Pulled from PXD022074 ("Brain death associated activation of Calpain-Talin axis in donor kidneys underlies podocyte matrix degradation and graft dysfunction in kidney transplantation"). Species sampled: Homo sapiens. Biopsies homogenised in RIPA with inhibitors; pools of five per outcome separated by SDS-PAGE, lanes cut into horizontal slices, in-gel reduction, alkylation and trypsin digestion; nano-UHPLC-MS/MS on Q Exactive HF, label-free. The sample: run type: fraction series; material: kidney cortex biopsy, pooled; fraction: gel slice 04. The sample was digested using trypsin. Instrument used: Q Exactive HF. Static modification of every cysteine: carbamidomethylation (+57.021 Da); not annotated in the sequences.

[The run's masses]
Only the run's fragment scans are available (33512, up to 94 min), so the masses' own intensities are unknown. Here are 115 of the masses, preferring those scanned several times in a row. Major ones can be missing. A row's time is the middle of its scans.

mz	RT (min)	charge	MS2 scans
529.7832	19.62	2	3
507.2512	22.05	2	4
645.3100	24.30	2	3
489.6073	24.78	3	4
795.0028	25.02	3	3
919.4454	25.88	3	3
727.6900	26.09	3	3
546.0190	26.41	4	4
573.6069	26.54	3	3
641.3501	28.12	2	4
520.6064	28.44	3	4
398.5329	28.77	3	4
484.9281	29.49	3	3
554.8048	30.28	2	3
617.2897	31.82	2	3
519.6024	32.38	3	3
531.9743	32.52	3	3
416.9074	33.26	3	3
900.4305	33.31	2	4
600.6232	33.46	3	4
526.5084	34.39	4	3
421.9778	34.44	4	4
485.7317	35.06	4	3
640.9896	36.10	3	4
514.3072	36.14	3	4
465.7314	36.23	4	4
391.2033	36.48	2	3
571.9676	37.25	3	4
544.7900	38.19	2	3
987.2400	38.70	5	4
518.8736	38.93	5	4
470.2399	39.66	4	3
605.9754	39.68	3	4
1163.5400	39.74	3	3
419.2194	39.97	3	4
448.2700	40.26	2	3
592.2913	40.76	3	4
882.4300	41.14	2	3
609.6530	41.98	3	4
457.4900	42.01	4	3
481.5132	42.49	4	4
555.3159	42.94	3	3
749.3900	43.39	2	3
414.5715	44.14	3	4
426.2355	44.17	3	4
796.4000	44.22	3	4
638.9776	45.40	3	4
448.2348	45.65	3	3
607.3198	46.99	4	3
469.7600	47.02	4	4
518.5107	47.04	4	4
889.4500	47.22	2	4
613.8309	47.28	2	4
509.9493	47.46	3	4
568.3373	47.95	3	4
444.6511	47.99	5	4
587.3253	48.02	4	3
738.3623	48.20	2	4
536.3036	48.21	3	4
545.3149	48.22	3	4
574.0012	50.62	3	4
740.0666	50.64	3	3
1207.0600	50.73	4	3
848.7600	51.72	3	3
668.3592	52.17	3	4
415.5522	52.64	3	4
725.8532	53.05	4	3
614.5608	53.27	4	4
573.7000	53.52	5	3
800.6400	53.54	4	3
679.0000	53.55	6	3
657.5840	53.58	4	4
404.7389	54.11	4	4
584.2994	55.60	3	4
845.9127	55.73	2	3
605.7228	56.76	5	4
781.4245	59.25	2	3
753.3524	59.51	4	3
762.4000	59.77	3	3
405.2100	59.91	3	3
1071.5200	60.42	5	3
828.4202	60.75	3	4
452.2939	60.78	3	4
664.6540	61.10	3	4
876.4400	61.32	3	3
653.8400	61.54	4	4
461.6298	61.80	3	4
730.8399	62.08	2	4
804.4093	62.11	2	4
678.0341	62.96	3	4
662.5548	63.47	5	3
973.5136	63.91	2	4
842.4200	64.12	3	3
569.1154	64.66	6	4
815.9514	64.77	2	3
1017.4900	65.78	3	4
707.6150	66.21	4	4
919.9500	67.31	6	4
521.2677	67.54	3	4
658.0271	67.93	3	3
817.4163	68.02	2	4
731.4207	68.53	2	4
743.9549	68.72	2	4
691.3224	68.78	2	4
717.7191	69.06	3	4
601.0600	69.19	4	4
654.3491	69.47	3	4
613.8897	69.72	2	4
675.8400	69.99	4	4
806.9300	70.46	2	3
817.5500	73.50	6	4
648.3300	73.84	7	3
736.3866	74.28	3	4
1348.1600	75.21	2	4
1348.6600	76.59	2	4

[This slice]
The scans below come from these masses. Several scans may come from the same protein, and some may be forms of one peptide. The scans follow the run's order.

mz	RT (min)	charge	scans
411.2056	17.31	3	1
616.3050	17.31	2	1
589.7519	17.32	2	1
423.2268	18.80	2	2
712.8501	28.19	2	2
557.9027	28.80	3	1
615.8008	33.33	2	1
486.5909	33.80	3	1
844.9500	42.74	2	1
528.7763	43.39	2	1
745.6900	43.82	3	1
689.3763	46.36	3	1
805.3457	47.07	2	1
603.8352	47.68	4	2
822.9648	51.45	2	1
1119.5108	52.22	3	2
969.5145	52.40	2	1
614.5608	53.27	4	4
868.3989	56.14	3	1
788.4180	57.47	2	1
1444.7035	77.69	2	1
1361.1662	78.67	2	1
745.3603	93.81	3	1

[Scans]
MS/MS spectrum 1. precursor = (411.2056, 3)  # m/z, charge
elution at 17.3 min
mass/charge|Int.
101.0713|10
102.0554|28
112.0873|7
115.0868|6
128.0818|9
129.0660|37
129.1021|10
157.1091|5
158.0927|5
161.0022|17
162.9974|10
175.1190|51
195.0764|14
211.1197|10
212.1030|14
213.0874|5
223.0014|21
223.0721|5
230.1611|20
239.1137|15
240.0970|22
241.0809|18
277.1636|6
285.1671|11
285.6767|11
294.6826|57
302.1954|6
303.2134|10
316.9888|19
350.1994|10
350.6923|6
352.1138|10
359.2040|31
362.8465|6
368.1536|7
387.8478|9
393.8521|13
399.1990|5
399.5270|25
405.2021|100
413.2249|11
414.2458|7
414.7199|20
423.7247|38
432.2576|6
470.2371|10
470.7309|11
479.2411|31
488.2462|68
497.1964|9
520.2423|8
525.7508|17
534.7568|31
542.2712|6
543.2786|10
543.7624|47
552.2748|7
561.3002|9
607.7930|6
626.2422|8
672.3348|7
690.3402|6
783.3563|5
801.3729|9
Peak identities: 175.1190 -> y1, 303.2134 -> y2, 230.1611 -> y3++, 294.6826 -> y4++, 359.2040 -> y5++, 423.7247 -> y6++, 488.2462 -> y7++, 552.2748 -> y8++, 157.1091 -> y1-H2O, 158.0927 -> y1-NH3, 285.6767 -> y4-H2O++, 350.1994 -> y5-H2O++, 350.6923 -> y5-NH3++, 414.7199 -> y6-H2O++, 479.2411 -> y7-H2O++, 543.7624 -> y8-NH3++, 239.1137 -> b2-H2O, 240.0970 -> b2-NH3, 368.1536 -> b3-H2O, 497.1964 -> b4-H2O, 626.2422 -> b5-H2O, 520.2423 -> b8-H2O++, 101.0713 -> a1, 405.2021 -> prec-H2O+++, 414.2458 -> int(ERK), 102.0554 -> immonium E, 112.0873 -> immonium R-NH3
ID: QQEEEERKR (prob. 99%)

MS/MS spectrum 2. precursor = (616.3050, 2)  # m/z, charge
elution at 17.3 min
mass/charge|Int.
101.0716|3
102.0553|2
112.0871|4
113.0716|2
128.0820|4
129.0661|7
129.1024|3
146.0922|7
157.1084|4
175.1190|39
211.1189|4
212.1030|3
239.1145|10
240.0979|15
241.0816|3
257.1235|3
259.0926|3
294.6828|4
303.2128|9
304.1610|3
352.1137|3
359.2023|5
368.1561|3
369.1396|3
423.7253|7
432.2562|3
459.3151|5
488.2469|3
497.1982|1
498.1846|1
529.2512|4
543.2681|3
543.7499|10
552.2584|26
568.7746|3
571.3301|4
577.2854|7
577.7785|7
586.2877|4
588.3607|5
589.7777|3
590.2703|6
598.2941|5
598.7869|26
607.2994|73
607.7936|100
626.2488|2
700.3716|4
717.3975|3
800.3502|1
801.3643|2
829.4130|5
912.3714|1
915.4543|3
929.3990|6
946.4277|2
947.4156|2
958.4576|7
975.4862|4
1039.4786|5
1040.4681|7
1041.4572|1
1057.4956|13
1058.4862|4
The same neutral mass as scan 1, in a different charge state and at about the same time. Recurring here: that scan's y1, y2, y4++, y5++, y6++ and y7++.
Peak identities: 175.1190 -> y1, 303.2128 -> y2, 459.3151 -> y3, 588.3607 -> y4, 294.6828 -> y4++, 717.3975 -> y5, 359.2023 -> y5++, 423.7253 -> y6++, 975.4862 -> y7, 488.2469 -> y7++, 257.1235 -> b2, 929.3990 -> b7, 1057.4956 -> b8, 529.2512 -> b8++, 157.1084 -> y1-H2O, 571.3301 -> y4-NH3, 700.3716 -> y5-NH3, 829.4130 -> y6-NH3, 958.4576 -> y7-NH3, 543.2681 -> y8-H2O++, 239.1145 -> b2-H2O, 240.0979 -> b2-NH3, 368.1561 -> b3-H2O, 369.1396 -> b3-NH3, 497.1982 -> b4-H2O, 498.1846 -> b4-NH3, 626.2488 -> b5-H2O, 912.3714 -> b7-NH3, 1039.4786 -> b8-H2O, 1040.4681 -> b8-NH3, 101.0716 -> a1, 607.2994 -> prec-H2O++, 607.7936 -> prec-NH3++, 241.0816 -> int(EE-H2O), 259.0926 -> int(EE), 102.0553 -> immonium E, 112.0871 -> immonium R-NH3
ID: QQEEEERKR (prob. 99%)

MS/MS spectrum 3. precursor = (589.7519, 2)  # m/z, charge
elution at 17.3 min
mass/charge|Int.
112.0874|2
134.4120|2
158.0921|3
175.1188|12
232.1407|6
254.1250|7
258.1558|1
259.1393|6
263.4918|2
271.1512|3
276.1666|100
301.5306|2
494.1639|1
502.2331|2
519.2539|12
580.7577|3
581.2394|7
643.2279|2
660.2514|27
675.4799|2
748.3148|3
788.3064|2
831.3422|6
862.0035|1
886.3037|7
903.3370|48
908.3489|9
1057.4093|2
Peak identities: 175.1188 -> y1, 276.1666 -> y2, 519.2539 -> y4, 748.3148 -> y6, 908.3489 -> y7, 271.1512 -> b2, 660.2514 -> b5, 788.3064 -> b6, 903.3370 -> b7, 158.0921 -> y1-NH3, 258.1558 -> y2-H2O, 259.1393 -> y2-NH3, 254.1250 -> b2-NH3, 643.2279 -> b5-NH3, 886.3037 -> b7-NH3, 581.2394 -> prec-NH3++, 112.0874 -> immonium R-NH3
ID: NRCNDQDTR (prob. 99%)

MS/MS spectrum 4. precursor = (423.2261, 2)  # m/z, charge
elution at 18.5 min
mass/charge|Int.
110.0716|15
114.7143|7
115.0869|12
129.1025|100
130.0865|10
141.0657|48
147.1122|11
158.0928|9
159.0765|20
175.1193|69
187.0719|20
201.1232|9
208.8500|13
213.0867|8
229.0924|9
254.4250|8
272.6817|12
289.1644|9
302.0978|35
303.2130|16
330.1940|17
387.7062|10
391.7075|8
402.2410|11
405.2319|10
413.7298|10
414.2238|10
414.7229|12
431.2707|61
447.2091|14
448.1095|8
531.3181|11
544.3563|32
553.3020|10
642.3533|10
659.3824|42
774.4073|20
Peak identities: 175.1193 -> y1, 303.2130 -> y2, 431.2707 -> y3, 544.3563 -> y4, 272.6817 -> y4++, 659.3824 -> y5, 330.1940 -> y5++, 774.4073 -> y6, 387.7062 -> y6++, 187.0719 -> b2, 302.0978 -> b3, 158.0928 -> y1-NH3, 642.3533 -> y5-NH3, 159.0765 -> a2, 414.2238 -> prec-H2O++
ID: ADDIQKR (prob. 99%)

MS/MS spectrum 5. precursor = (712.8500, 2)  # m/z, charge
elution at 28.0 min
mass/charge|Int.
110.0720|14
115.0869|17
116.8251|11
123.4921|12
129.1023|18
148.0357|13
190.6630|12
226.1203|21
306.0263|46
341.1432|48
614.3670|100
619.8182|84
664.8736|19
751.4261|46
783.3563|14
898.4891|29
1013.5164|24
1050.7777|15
Peak identities: 614.3670 -> y5, 751.4261 -> y6, 898.4891 -> y7, 1013.5164 -> y8, 619.8182 -> y10++, 129.1023 -> y1-H2O, 226.1203 -> int(PQ), 341.1432 -> int(PQD), 110.0720 -> immonium H
ID: DAPQDFHPDRVK (prob. 90%)

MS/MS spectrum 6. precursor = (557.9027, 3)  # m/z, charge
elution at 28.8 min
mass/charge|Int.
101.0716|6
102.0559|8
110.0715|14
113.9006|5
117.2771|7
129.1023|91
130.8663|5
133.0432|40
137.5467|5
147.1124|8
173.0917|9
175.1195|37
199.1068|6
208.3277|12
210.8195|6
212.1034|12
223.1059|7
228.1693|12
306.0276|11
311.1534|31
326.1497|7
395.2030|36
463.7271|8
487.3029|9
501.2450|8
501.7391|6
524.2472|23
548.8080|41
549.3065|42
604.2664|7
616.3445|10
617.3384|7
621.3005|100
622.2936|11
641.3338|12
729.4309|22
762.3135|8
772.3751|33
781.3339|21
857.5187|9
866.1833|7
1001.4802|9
Peak identities: 175.1195 -> y1, 395.2030 -> y3, 524.2472 -> y4, 621.3005 -> y5, 311.1534 -> y5++, 781.3339 -> y6, 228.1693 -> b2, 604.2664 -> y5-NH3, 101.0716 -> immonium Q, 102.0559 -> immonium E, 133.0432 -> immonium C(cam)
ID: VKMDCQECPEGYR (prob. 99%)

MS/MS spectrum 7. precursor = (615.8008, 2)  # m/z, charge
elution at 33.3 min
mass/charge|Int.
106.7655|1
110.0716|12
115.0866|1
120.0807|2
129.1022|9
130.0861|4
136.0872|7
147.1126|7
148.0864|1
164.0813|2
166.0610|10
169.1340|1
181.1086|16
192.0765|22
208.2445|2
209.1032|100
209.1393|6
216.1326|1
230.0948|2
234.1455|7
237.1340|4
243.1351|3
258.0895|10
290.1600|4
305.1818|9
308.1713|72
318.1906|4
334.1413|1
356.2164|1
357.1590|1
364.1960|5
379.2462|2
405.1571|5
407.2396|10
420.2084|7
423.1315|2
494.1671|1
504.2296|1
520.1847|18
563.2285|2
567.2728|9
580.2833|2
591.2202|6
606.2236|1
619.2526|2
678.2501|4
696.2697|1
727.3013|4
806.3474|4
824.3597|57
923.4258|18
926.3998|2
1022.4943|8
Peak identities: 147.1126 -> y1, 234.1455 -> y2, 305.1818 -> y3, 420.2084 -> y4, 567.2728 -> y5, 727.3013 -> y6, 824.3597 -> y7, 923.4258 -> y8, 1022.4943 -> y9, 580.2833 -> y10++, 209.1032 -> b2, 308.1713 -> b3, 407.2396 -> b4, 129.1022 -> y1-H2O, 130.0861 -> y1-NH3, 216.1326 -> y2-H2O, 806.3474 -> y7-H2O, 290.1600 -> b3-H2O, 181.1086 -> a2, 379.2462 -> a4, 209.1393 -> int(HV-CO), 230.0948 -> int(PC-CO), 237.1340 -> int(HV), 258.0895 -> int(PC), 334.1413 -> int(FDA), 357.1590 -> int(VPC), 405.1571 -> int(PCF), 423.1315 -> int(CFD), 494.1671 -> int(CFDA), 504.2296 -> int(VPCF), 520.1847 -> int(PCFD), 591.2202 -> int(PCFDA), 678.2501 -> int(PCFDAS), 110.0716 -> immonium H, 120.0807 -> immonium F
ID: AHVVPCFDASK (prob. 99%)

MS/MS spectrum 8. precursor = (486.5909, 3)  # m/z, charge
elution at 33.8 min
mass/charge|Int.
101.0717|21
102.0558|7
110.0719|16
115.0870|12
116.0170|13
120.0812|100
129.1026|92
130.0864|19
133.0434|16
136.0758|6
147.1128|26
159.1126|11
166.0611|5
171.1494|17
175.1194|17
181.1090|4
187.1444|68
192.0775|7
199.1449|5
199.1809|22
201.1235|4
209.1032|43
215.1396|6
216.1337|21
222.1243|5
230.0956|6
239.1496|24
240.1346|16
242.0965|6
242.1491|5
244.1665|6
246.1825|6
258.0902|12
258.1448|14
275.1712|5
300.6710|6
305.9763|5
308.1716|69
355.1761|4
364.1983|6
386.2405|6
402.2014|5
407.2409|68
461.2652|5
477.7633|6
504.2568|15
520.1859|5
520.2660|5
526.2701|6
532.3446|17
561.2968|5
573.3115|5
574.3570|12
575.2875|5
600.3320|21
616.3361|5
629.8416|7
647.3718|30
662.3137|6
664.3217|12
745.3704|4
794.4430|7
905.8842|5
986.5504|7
Relative to scan 7, this peptide measures about 227.16 Da heavier. Shared peaks include that scan's b2, b3, b4 and y1. Moved by the same mass: scan 7's y3 to 532.3446 (y5 here), y4 to 647.3718 (y6 here), y5 to 794.4430 (y7 here).
Peak identities: 147.1128 -> y1, 246.1825 -> y2, 532.3446 -> y5, 647.3718 -> y6, 794.4430 -> y7, 526.2701 -> y9++, 209.1032 -> b2, 308.1716 -> b3, 407.2409 -> b4, 664.3217 -> b6, 129.1026 -> y1-H2O, 130.0864 -> y1-NH3, 616.3361 -> y11-H2O++, 181.1090 -> a2, 171.1494 -> int(VV-CO), 199.1449 -> int(VV), 216.1337 -> int(SK), 230.0956 -> int(PC-CO), 258.0902 -> int(PC), 386.2405 -> int(ASKV), 402.2014 -> int(DASK), 520.1859 -> int(PCFD), 110.0719 -> immonium H, 120.0812 -> immonium F, 133.0434 -> immonium C(cam)
ID: AHVVPCFDASKVK (prob. 99%)

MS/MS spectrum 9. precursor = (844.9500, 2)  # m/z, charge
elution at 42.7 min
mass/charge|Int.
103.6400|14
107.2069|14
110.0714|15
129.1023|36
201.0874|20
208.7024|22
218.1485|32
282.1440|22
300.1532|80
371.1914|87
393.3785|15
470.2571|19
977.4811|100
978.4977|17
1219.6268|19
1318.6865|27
Peak identities: 218.1485 -> y2, 977.4811 -> y9, 1219.6268 -> y11, 1318.6865 -> y12, 201.0874 -> b2, 300.1532 -> b3, 371.1914 -> b4, 470.2571 -> b5, 129.1023 -> y1-H2O, 282.1440 -> b3-H2O
ID: [+42.0106]-TGVAVNKPAEFTVDAK (prob. 40%)

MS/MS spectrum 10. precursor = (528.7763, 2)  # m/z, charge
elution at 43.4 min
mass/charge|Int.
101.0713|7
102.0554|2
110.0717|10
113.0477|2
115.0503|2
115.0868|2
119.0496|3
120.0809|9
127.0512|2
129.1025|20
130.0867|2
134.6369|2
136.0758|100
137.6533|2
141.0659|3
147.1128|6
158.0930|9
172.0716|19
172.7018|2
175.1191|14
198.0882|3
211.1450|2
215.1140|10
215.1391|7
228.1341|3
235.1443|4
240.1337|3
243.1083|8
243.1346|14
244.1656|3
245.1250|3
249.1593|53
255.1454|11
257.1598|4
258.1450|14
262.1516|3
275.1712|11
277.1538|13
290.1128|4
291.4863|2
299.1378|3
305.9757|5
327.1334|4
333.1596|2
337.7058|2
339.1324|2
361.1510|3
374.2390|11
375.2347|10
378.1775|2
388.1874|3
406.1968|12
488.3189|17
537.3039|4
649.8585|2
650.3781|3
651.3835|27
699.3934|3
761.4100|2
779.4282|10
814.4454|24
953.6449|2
Peak identities: 175.1191 -> y1, 262.1516 -> y2, 375.2347 -> y3, 488.3189 -> y4, 651.3835 -> y5, 814.4454 -> y6, 115.0503 -> b2, 172.0716 -> b3, 243.1083 -> b4, 158.0930 -> y1-NH3, 245.1250 -> y2-NH3, 215.1140 -> a4, 249.1593 -> int(YL-CO), 277.1538 -> int(YL), 299.1378 -> int(YY-CO), 327.1334 -> int(YY), 136.0758 -> immonium Y
ID: GGGAYYLISR (prob. 99%)

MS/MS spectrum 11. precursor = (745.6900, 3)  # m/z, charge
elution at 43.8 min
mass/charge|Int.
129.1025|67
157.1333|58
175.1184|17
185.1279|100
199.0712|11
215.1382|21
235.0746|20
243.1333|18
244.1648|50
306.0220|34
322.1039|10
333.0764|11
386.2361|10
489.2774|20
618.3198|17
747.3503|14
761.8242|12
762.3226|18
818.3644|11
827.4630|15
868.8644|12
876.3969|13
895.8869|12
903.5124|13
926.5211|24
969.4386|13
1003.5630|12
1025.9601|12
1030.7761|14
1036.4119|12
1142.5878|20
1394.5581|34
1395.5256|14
Peak identities: 175.1184 -> y1, 489.2774 -> y5, 618.3198 -> y6, 876.3969 -> y8, 1394.5581 -> y12, 761.8242 -> y13++, 818.3644 -> y14++, 185.1279 -> b2, 895.8869 -> y16-NH3++, 157.1333 -> a2, 215.1382 -> int(TI), 243.1333 -> int(LE), 762.3226 -> y13++ M+1
ID: LALEATIKDNECEEESGGIR picked at isotope +1 (prob. 60%) / LALEATIKDN[+0.9840]ECEEESGGIR (prob. 15%)
The extra dalton could be deamidation or an isotope peak.

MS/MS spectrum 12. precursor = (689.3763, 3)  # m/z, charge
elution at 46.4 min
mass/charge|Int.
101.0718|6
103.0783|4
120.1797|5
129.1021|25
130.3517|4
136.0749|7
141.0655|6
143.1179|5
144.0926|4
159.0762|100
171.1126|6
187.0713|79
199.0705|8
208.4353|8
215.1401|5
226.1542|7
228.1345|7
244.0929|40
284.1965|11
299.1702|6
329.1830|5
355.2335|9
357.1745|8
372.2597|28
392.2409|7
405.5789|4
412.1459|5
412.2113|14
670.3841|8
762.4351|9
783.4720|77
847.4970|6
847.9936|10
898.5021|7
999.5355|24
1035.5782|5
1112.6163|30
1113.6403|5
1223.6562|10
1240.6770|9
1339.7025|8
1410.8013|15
Peak identities: 372.2597 -> y3, 783.4720 -> y7, 392.2409 -> y7++, 898.5021 -> y8, 999.5355 -> y9, 1112.6163 -> y10, 1240.6770 -> y11, 670.3841 -> y12++, 1410.8013 -> y13, 762.4351 -> y14++, 847.4970 -> y16++, 187.0713 -> b2, 244.0929 -> b3, 129.1021 -> y1-H2O, 355.2335 -> y3-NH3, 1223.6562 -> y11-NH3, 412.1459 -> b5-H2O, 159.0762 -> a2, 143.1179 -> int(GL-CO), 171.1126 -> int(GL), 215.1401 -> int(IT), 226.1542 -> int(KP), 228.1345 -> int(VQ), 284.1965 -> int(GLL), 299.1702 -> int(AVQ), 357.1745 -> int(GEGL), 101.0718 -> immonium Q, 847.9936 -> y16++ M+1
ID: DAGEGLLAVQITDPEGKPKK (prob. 99%)

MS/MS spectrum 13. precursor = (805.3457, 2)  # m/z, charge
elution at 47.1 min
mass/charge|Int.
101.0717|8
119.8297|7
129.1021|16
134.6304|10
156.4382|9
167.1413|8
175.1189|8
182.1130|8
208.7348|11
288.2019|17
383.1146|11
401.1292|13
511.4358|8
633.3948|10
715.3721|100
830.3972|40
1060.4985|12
Peak identities: 175.1189 -> y1, 288.2019 -> y2, 715.3721 -> y6, 830.3972 -> y7, 1060.4985 -> y9, 401.1292 -> b4-H2O
ID: ESDSMMVDPTNDIR (prob. 90%)

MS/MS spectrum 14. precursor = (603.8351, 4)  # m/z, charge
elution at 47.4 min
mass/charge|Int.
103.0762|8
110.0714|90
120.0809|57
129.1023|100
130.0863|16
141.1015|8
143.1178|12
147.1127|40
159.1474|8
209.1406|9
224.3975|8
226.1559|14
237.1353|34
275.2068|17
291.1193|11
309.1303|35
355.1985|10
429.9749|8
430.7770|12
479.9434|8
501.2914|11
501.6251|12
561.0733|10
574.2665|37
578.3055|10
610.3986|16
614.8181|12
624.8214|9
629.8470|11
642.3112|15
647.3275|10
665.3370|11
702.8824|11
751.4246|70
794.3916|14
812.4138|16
Peak identities: 147.1127 -> y1, 275.2068 -> y2, 610.3986 -> y5, 430.7770 -> y7++, 751.4246 -> y13++, 501.2914 -> y13+++, 309.1303 -> b3, 578.3055 -> b6, 665.3370 -> b7, 812.4138 -> b8, 129.1023 -> y1-H2O, 130.0863 -> y1-NH3, 629.8470 -> y11-H2O++, 291.1193 -> b3-H2O, 647.3275 -> b7-H2O, 794.3916 -> b8-H2O, 624.8214 -> b12-NH3++, 209.1406 -> int(HV-CO), 226.1559 -> int(PK), 237.1353 -> int(HV), 355.1985 -> int(PKE), 642.3112 -> int(PKETGE), 110.0714 -> immonium H, 120.0809 -> immonium F, 501.6251 -> y13+++ M+1
ID: NGHVGISFVPKETGEHLVHVKK (prob. 90%)

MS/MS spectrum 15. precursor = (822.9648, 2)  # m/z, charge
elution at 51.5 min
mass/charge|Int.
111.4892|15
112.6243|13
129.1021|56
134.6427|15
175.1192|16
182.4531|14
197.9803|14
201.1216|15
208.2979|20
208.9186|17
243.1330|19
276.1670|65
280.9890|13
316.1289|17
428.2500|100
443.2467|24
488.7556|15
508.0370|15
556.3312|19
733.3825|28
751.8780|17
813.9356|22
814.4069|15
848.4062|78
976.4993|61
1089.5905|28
Peak identities: 175.1192 -> y1, 733.3825 -> y7, 848.4062 -> y8, 976.4993 -> y9, 488.7556 -> y9++, 1089.5905 -> y10, 201.1216 -> b2, 443.2467 -> b4, 556.3312 -> b5
ID: LSLELLKDSSSPSLR (prob. 99%)

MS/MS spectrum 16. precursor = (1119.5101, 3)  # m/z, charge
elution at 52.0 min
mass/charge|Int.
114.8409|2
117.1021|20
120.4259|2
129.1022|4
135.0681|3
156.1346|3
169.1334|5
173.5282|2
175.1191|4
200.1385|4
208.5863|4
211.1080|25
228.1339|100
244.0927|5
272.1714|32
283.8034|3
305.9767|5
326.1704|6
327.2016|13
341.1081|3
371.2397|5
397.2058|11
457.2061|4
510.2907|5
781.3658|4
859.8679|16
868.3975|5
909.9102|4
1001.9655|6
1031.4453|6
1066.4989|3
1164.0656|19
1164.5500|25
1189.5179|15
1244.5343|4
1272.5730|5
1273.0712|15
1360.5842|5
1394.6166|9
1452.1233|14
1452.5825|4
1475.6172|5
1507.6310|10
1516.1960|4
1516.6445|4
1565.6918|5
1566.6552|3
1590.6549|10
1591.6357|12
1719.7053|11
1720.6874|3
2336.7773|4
Peak identities: 175.1191 -> y1, 272.1714 -> y2, 371.2397 -> y3, 781.3658 -> y6, 868.3975 -> y7, 1031.4453 -> y8, 1189.5179 -> y10, 1360.5842 -> y12, 1475.6172 -> y13, 1590.6549 -> y14, 859.8679 -> y15++, 1164.0656 -> y21++, 1272.5730 -> y23++, 228.1339 -> b2, 327.2016 -> b3, 211.1080 -> b2-NH3, 200.1385 -> a2, 244.0927 -> int(QD), 326.1704 -> int(PVE), 397.2058 -> int(PVEA), 457.2061 -> int(VQDN), 510.2907 -> int(PVEAL)
ID: VQVQDNEGCPVEALVKDN[+0.9840]GNGTYSCSYVPR (prob. 90%) / VQVQDNEGCPVEALVKDNGN[+0.9840]GTYSCSYVPR (prob. 10%)
These differ only in where the modification sits.

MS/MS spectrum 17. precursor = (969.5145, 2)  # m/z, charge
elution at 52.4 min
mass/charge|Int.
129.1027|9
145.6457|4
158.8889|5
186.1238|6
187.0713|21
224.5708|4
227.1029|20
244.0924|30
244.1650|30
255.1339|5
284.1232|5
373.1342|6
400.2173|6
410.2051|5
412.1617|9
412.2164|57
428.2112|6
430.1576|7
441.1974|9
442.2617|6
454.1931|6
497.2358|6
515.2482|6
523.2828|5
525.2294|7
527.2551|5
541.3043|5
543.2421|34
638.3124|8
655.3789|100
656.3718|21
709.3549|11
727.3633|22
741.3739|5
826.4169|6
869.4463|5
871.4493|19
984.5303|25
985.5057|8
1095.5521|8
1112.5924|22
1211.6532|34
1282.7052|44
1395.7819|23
Against scan 12, the neutral mass is about 128.09 Da lighter. Shared peaks include that scan's b2 and b3. Shifted by that mass: scan 12's y3 to 244.1650 (y2 here), y7 to 655.3789 (y6 here), y9 to 871.4493 (y8 here), y10 to 984.5303 (y9 here), y11 to 1112.5924 (y10 here).
Peak identities: 244.1650 -> y2, 655.3789 -> y6, 871.4493 -> y8, 984.5303 -> y9, 1112.5924 -> y10, 1211.6532 -> y11, 1282.7052 -> y12, 1395.7819 -> y13, 187.0713 -> b2, 244.0924 -> b3, 373.1342 -> b4, 430.1576 -> b5, 543.2421 -> b6, 727.3633 -> b8, 826.4169 -> b9, 129.1027 -> y1-H2O, 541.3043 -> y5-NH3, 1095.5521 -> y10-NH3, 525.2294 -> b6-H2O, 638.3124 -> b7-H2O, 709.3549 -> b8-H2O, 515.2482 -> a6, 186.1238 -> int(GK), 227.1029 -> int(PE), 284.1232 -> int(PEG), 412.2164 -> int(PEGK), 442.2617 -> int(VQIT)
ID: DAGEGLLAVQITDPEGKPK (prob. 99%)

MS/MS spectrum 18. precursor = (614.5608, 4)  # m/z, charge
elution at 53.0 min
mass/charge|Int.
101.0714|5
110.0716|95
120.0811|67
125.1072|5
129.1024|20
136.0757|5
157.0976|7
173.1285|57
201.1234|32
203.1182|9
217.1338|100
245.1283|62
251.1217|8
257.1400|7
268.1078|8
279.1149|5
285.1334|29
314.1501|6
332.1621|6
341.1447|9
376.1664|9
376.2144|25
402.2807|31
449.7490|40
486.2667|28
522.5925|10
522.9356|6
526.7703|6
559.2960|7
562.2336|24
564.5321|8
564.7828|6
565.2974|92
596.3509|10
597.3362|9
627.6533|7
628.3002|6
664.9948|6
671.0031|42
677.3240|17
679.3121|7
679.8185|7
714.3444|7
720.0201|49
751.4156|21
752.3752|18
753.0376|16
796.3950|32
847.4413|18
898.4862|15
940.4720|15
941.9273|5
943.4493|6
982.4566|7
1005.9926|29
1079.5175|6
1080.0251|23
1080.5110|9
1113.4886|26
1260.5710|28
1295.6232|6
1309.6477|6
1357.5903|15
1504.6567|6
Peak identities: 402.2807 -> y3, 751.4156 -> y6, 376.2144 -> y6++, 898.4862 -> y7, 449.7490 -> y7++, 1309.6477 -> y11, 847.4413 -> y14++, 565.2974 -> y14+++, 940.4720 -> y16++, 1005.9926 -> y17++, 671.0031 -> y17+++, 1079.5175 -> y18++, 720.0201 -> y18+++, 752.3752 -> y19+++, 564.5321 -> y19++++, 201.1234 -> b2, 129.1024 -> y1-H2O, 596.3509 -> y5-H2O, 597.3362 -> y5-NH3, 564.7828 -> b10-H2O++, 173.1285 -> a2, 217.1338 -> int(PF-CO), 245.1283 -> int(PF), 251.1217 -> int(FM-CO), 257.1400 -> int(FH-CO), 279.1149 -> int(FM), 285.1334 -> int(FH), 314.1501 -> int(SPF-H2O), 332.1621 -> int(SPF), 341.1447 -> int(PQD), 376.1664 -> int(PFM), 562.2336 -> int(PFMAD), 101.0714 -> immonium Q, 110.0716 -> immonium H, 120.0811 -> immonium F
ID: LSPFMADIRDAPQDFHPDRVK (prob. 90%)

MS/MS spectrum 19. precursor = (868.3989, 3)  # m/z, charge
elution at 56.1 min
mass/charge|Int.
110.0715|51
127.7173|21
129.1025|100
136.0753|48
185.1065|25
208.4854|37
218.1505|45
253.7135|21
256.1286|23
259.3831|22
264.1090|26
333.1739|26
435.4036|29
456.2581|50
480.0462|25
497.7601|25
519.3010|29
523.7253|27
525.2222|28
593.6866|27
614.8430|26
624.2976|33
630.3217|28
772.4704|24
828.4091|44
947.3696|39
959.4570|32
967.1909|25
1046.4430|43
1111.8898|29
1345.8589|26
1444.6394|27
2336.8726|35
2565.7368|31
Peak identities: 218.1505 -> y2, 333.1739 -> y3, 828.4091 -> y7, 959.4570 -> y8, 1444.6394 -> y12, 525.2222 -> b4, 947.3696 -> b7, 1046.4430 -> b8, 523.7253 -> b8++, 129.1025 -> y1-H2O, 110.0715 -> immonium H, 136.0753 -> immonium Y
ID: SWHNVYCVINNQEMGFYKDAK (prob. 90%)

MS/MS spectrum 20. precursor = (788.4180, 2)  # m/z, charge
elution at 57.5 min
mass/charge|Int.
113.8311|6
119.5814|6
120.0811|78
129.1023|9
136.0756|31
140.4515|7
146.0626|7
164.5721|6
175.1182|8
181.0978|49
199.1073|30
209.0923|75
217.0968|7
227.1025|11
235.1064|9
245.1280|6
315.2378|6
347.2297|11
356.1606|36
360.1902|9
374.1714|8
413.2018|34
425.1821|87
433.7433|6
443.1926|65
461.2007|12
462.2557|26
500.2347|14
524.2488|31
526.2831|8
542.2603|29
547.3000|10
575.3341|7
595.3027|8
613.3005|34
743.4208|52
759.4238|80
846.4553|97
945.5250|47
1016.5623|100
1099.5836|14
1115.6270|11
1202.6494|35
Peak identities: 347.2297 -> y3, 462.2557 -> y4, 575.3341 -> y5, 759.4238 -> y7, 846.4553 -> y8, 945.5250 -> y9, 1016.5623 -> y10, 1115.6270 -> y11, 227.1025 -> b2, 374.1714 -> b3, 461.2007 -> b4, 129.1023 -> y1-H2O, 209.0923 -> b2-H2O, 356.1606 -> b3-H2O, 443.1926 -> b4-H2O, 542.2603 -> b5-H2O, 613.3005 -> b6-H2O, 199.1073 -> a2, 217.0968 -> int(FS-H2O), 235.1064 -> int(FS), 245.1280 -> int(PF), 413.2018 -> int(PSLD), 526.2831 -> int(PSLDL), 120.0811 -> immonium F
ID: [+42.0106]-SPFSVAVSPSLDLSK (prob. 90%)

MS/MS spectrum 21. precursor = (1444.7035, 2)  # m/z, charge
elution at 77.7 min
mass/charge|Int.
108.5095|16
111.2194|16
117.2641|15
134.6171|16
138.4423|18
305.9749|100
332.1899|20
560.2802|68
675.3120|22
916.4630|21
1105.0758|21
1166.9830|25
Peak identities: 332.1899 -> y3, 560.2802 -> y5, 675.3120 -> y6, 916.4630 -> y8
ID: TTYFEIFTAGAGTGEVEVVIQDPMGQK (prob. 60%)

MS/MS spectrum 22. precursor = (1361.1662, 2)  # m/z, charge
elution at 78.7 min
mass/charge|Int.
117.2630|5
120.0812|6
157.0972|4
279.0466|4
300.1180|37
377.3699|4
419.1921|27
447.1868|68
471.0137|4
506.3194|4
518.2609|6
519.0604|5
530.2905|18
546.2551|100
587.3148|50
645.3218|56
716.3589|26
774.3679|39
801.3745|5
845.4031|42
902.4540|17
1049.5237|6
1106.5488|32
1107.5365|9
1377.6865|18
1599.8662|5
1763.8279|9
Peak identities: 530.2905 -> y5, 587.3148 -> y6, 716.3589 -> y7, 902.4540 -> y9, 1049.5237 -> y10, 1106.5488 -> y11, 1377.6865 -> y14, 1763.8279 -> y18, 300.1180 -> b3, 447.1868 -> b4, 546.2551 -> b5, 645.3218 -> b6, 774.3679 -> b7, 845.4031 -> b8, 157.0972 -> a2, 419.1921 -> a4, 518.2609 -> a5, 120.0812 -> immonium F
ID: [+26.0157]-SADFVVEAIGDDVGTLGFSVEGPSQAK (prob. 90%)

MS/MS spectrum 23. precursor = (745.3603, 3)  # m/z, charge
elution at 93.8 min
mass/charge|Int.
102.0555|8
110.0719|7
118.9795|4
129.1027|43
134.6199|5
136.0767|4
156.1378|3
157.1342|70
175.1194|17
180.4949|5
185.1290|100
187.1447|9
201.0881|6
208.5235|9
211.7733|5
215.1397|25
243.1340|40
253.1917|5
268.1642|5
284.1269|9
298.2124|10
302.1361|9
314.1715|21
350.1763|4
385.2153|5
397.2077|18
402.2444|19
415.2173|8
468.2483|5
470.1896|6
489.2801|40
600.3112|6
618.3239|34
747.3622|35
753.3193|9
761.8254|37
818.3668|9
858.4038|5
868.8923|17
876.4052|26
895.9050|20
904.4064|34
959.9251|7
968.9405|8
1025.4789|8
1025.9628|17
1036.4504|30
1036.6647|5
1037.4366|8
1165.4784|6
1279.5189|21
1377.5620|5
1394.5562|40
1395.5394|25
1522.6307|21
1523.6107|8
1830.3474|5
Peak identities: 175.1194 -> y1, 402.2444 -> y4, 489.2801 -> y5, 618.3239 -> y6, 747.3622 -> y7, 876.4052 -> y8, 1036.4504 -> y9, 1165.4784 -> y10, 1279.5189 -> y11, 1394.5562 -> y12, 1522.6307 -> y13, 761.8254 -> y13++, 818.3668 -> y14++, 868.8923 -> y15++, 904.4064 -> y16++, 968.9405 -> y17++, 1025.4789 -> y18++, 185.1290 -> b2, 298.2124 -> b3, 385.2153 -> y4-NH3, 600.3112 -> y6-H2O, 858.4038 -> y8-H2O, 753.3193 -> y13-NH3++, 895.9050 -> y16-NH3++, 959.9251 -> y17-H2O++, 157.1342 -> a2, 187.1447 -> int(TI-CO), 201.0881 -> int(EA), 215.1397 -> int(TI), 243.1340 -> int(LE), 302.1361 -> int(EAT), 314.1715 -> int(ALE), 415.2173 -> int(LEAT), 102.0555 -> immonium E
ID: LALEATIKDNECEEESGGIR (prob. 99%)

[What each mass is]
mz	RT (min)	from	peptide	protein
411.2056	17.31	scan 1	QQEEEERKR	SPTBN1
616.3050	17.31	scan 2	QQEEEERKR	SPTBN1
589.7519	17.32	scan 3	NRCNDQDTR	FN1
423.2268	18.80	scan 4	ADDIQKR	SPTBN1 (or a close relative)
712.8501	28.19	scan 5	DAPQDFHPDRVK	FLNA
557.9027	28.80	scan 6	VKMDCQECPEGYR	FLNA
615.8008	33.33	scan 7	AHVVPCFDASK	FLNA
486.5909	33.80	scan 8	AHVVPCFDASKVK	FLNA
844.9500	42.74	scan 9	[+42.0106]-TGVAVNKPAEFTVDAK (only a guess)	FLNA, if the peptide is right
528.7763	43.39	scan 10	GGGAYYLISR	SLC12A1 (or a close relative)
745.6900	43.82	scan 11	LALEATIKDNECEEESGGIR picked at isotope +1 (uncertain)	SLC12A1, if the peptide is right
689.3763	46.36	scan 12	DAGEGLLAVQITDPEGKPKK	FLNA
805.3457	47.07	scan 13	ESDSMMVDPTNDIR	SLC12A1
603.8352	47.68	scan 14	NGHVGISFVPKETGEHLVHVKK	FLNA
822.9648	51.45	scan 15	LSLELLKDSSSPSLR	MTOR
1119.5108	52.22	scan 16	VQVQDNEGCPVEALVKDN[+0.9840]GNGTYSCSYVPR (site uncertain)	FLNA
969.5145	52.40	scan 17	DAGEGLLAVQITDPEGKPK	FLNA
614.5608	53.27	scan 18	LSPFMADIRDAPQDFHPDRVK	FLNA
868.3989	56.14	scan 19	SWHNVYCVINNQEMGFYKDAK	SPTBN1
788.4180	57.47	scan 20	[+42.0106]-SPFSVAVSPSLDLSK	FLNA
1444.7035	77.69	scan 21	TTYFEIFTAGAGTGEVEVVIQDPMGQK (uncertain)	FLNA, if the peptide is right
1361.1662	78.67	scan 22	[+26.0157]-SADFVVEAIGDDVGTLGFSVEGPSQAK	FLNA
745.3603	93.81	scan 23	LALEATIKDNECEEESGGIR	SLC12A1

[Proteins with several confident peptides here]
- Scans 1, 2, 4 and 19: 3 peptides of Spectrin beta chain, non-erythrocytic 1 (SPTBN1, Q01082). These scans cover residues 1879-1885, 2090-2098 and 2221-2241 of its 2364 residues. 1 of the peptides could also come from a close relative.
- Scans 5, 6, 7, 8, 12, 14, 16, 17, 18, 20 and 22: 11 peptides of Filamin-A (FLNA, P21333). These scans cover residues 594-620, 656-676, 709-738, 959-973, 1152-1164, 1574-1593, 2004-2025 and 2472-2484 of its 2647 residues. Scans 9 and 21 may belong here too.
- Scans 10, 13 and 23: 3 peptides of Solute carrier family 12 member 1 (SLC12A1, Q13621). These scans cover residues 241-250, 289-302 and 839-858 of its 1099 residues. 1 of the peptides could also come from a close relative. Scan 11 may belong here too.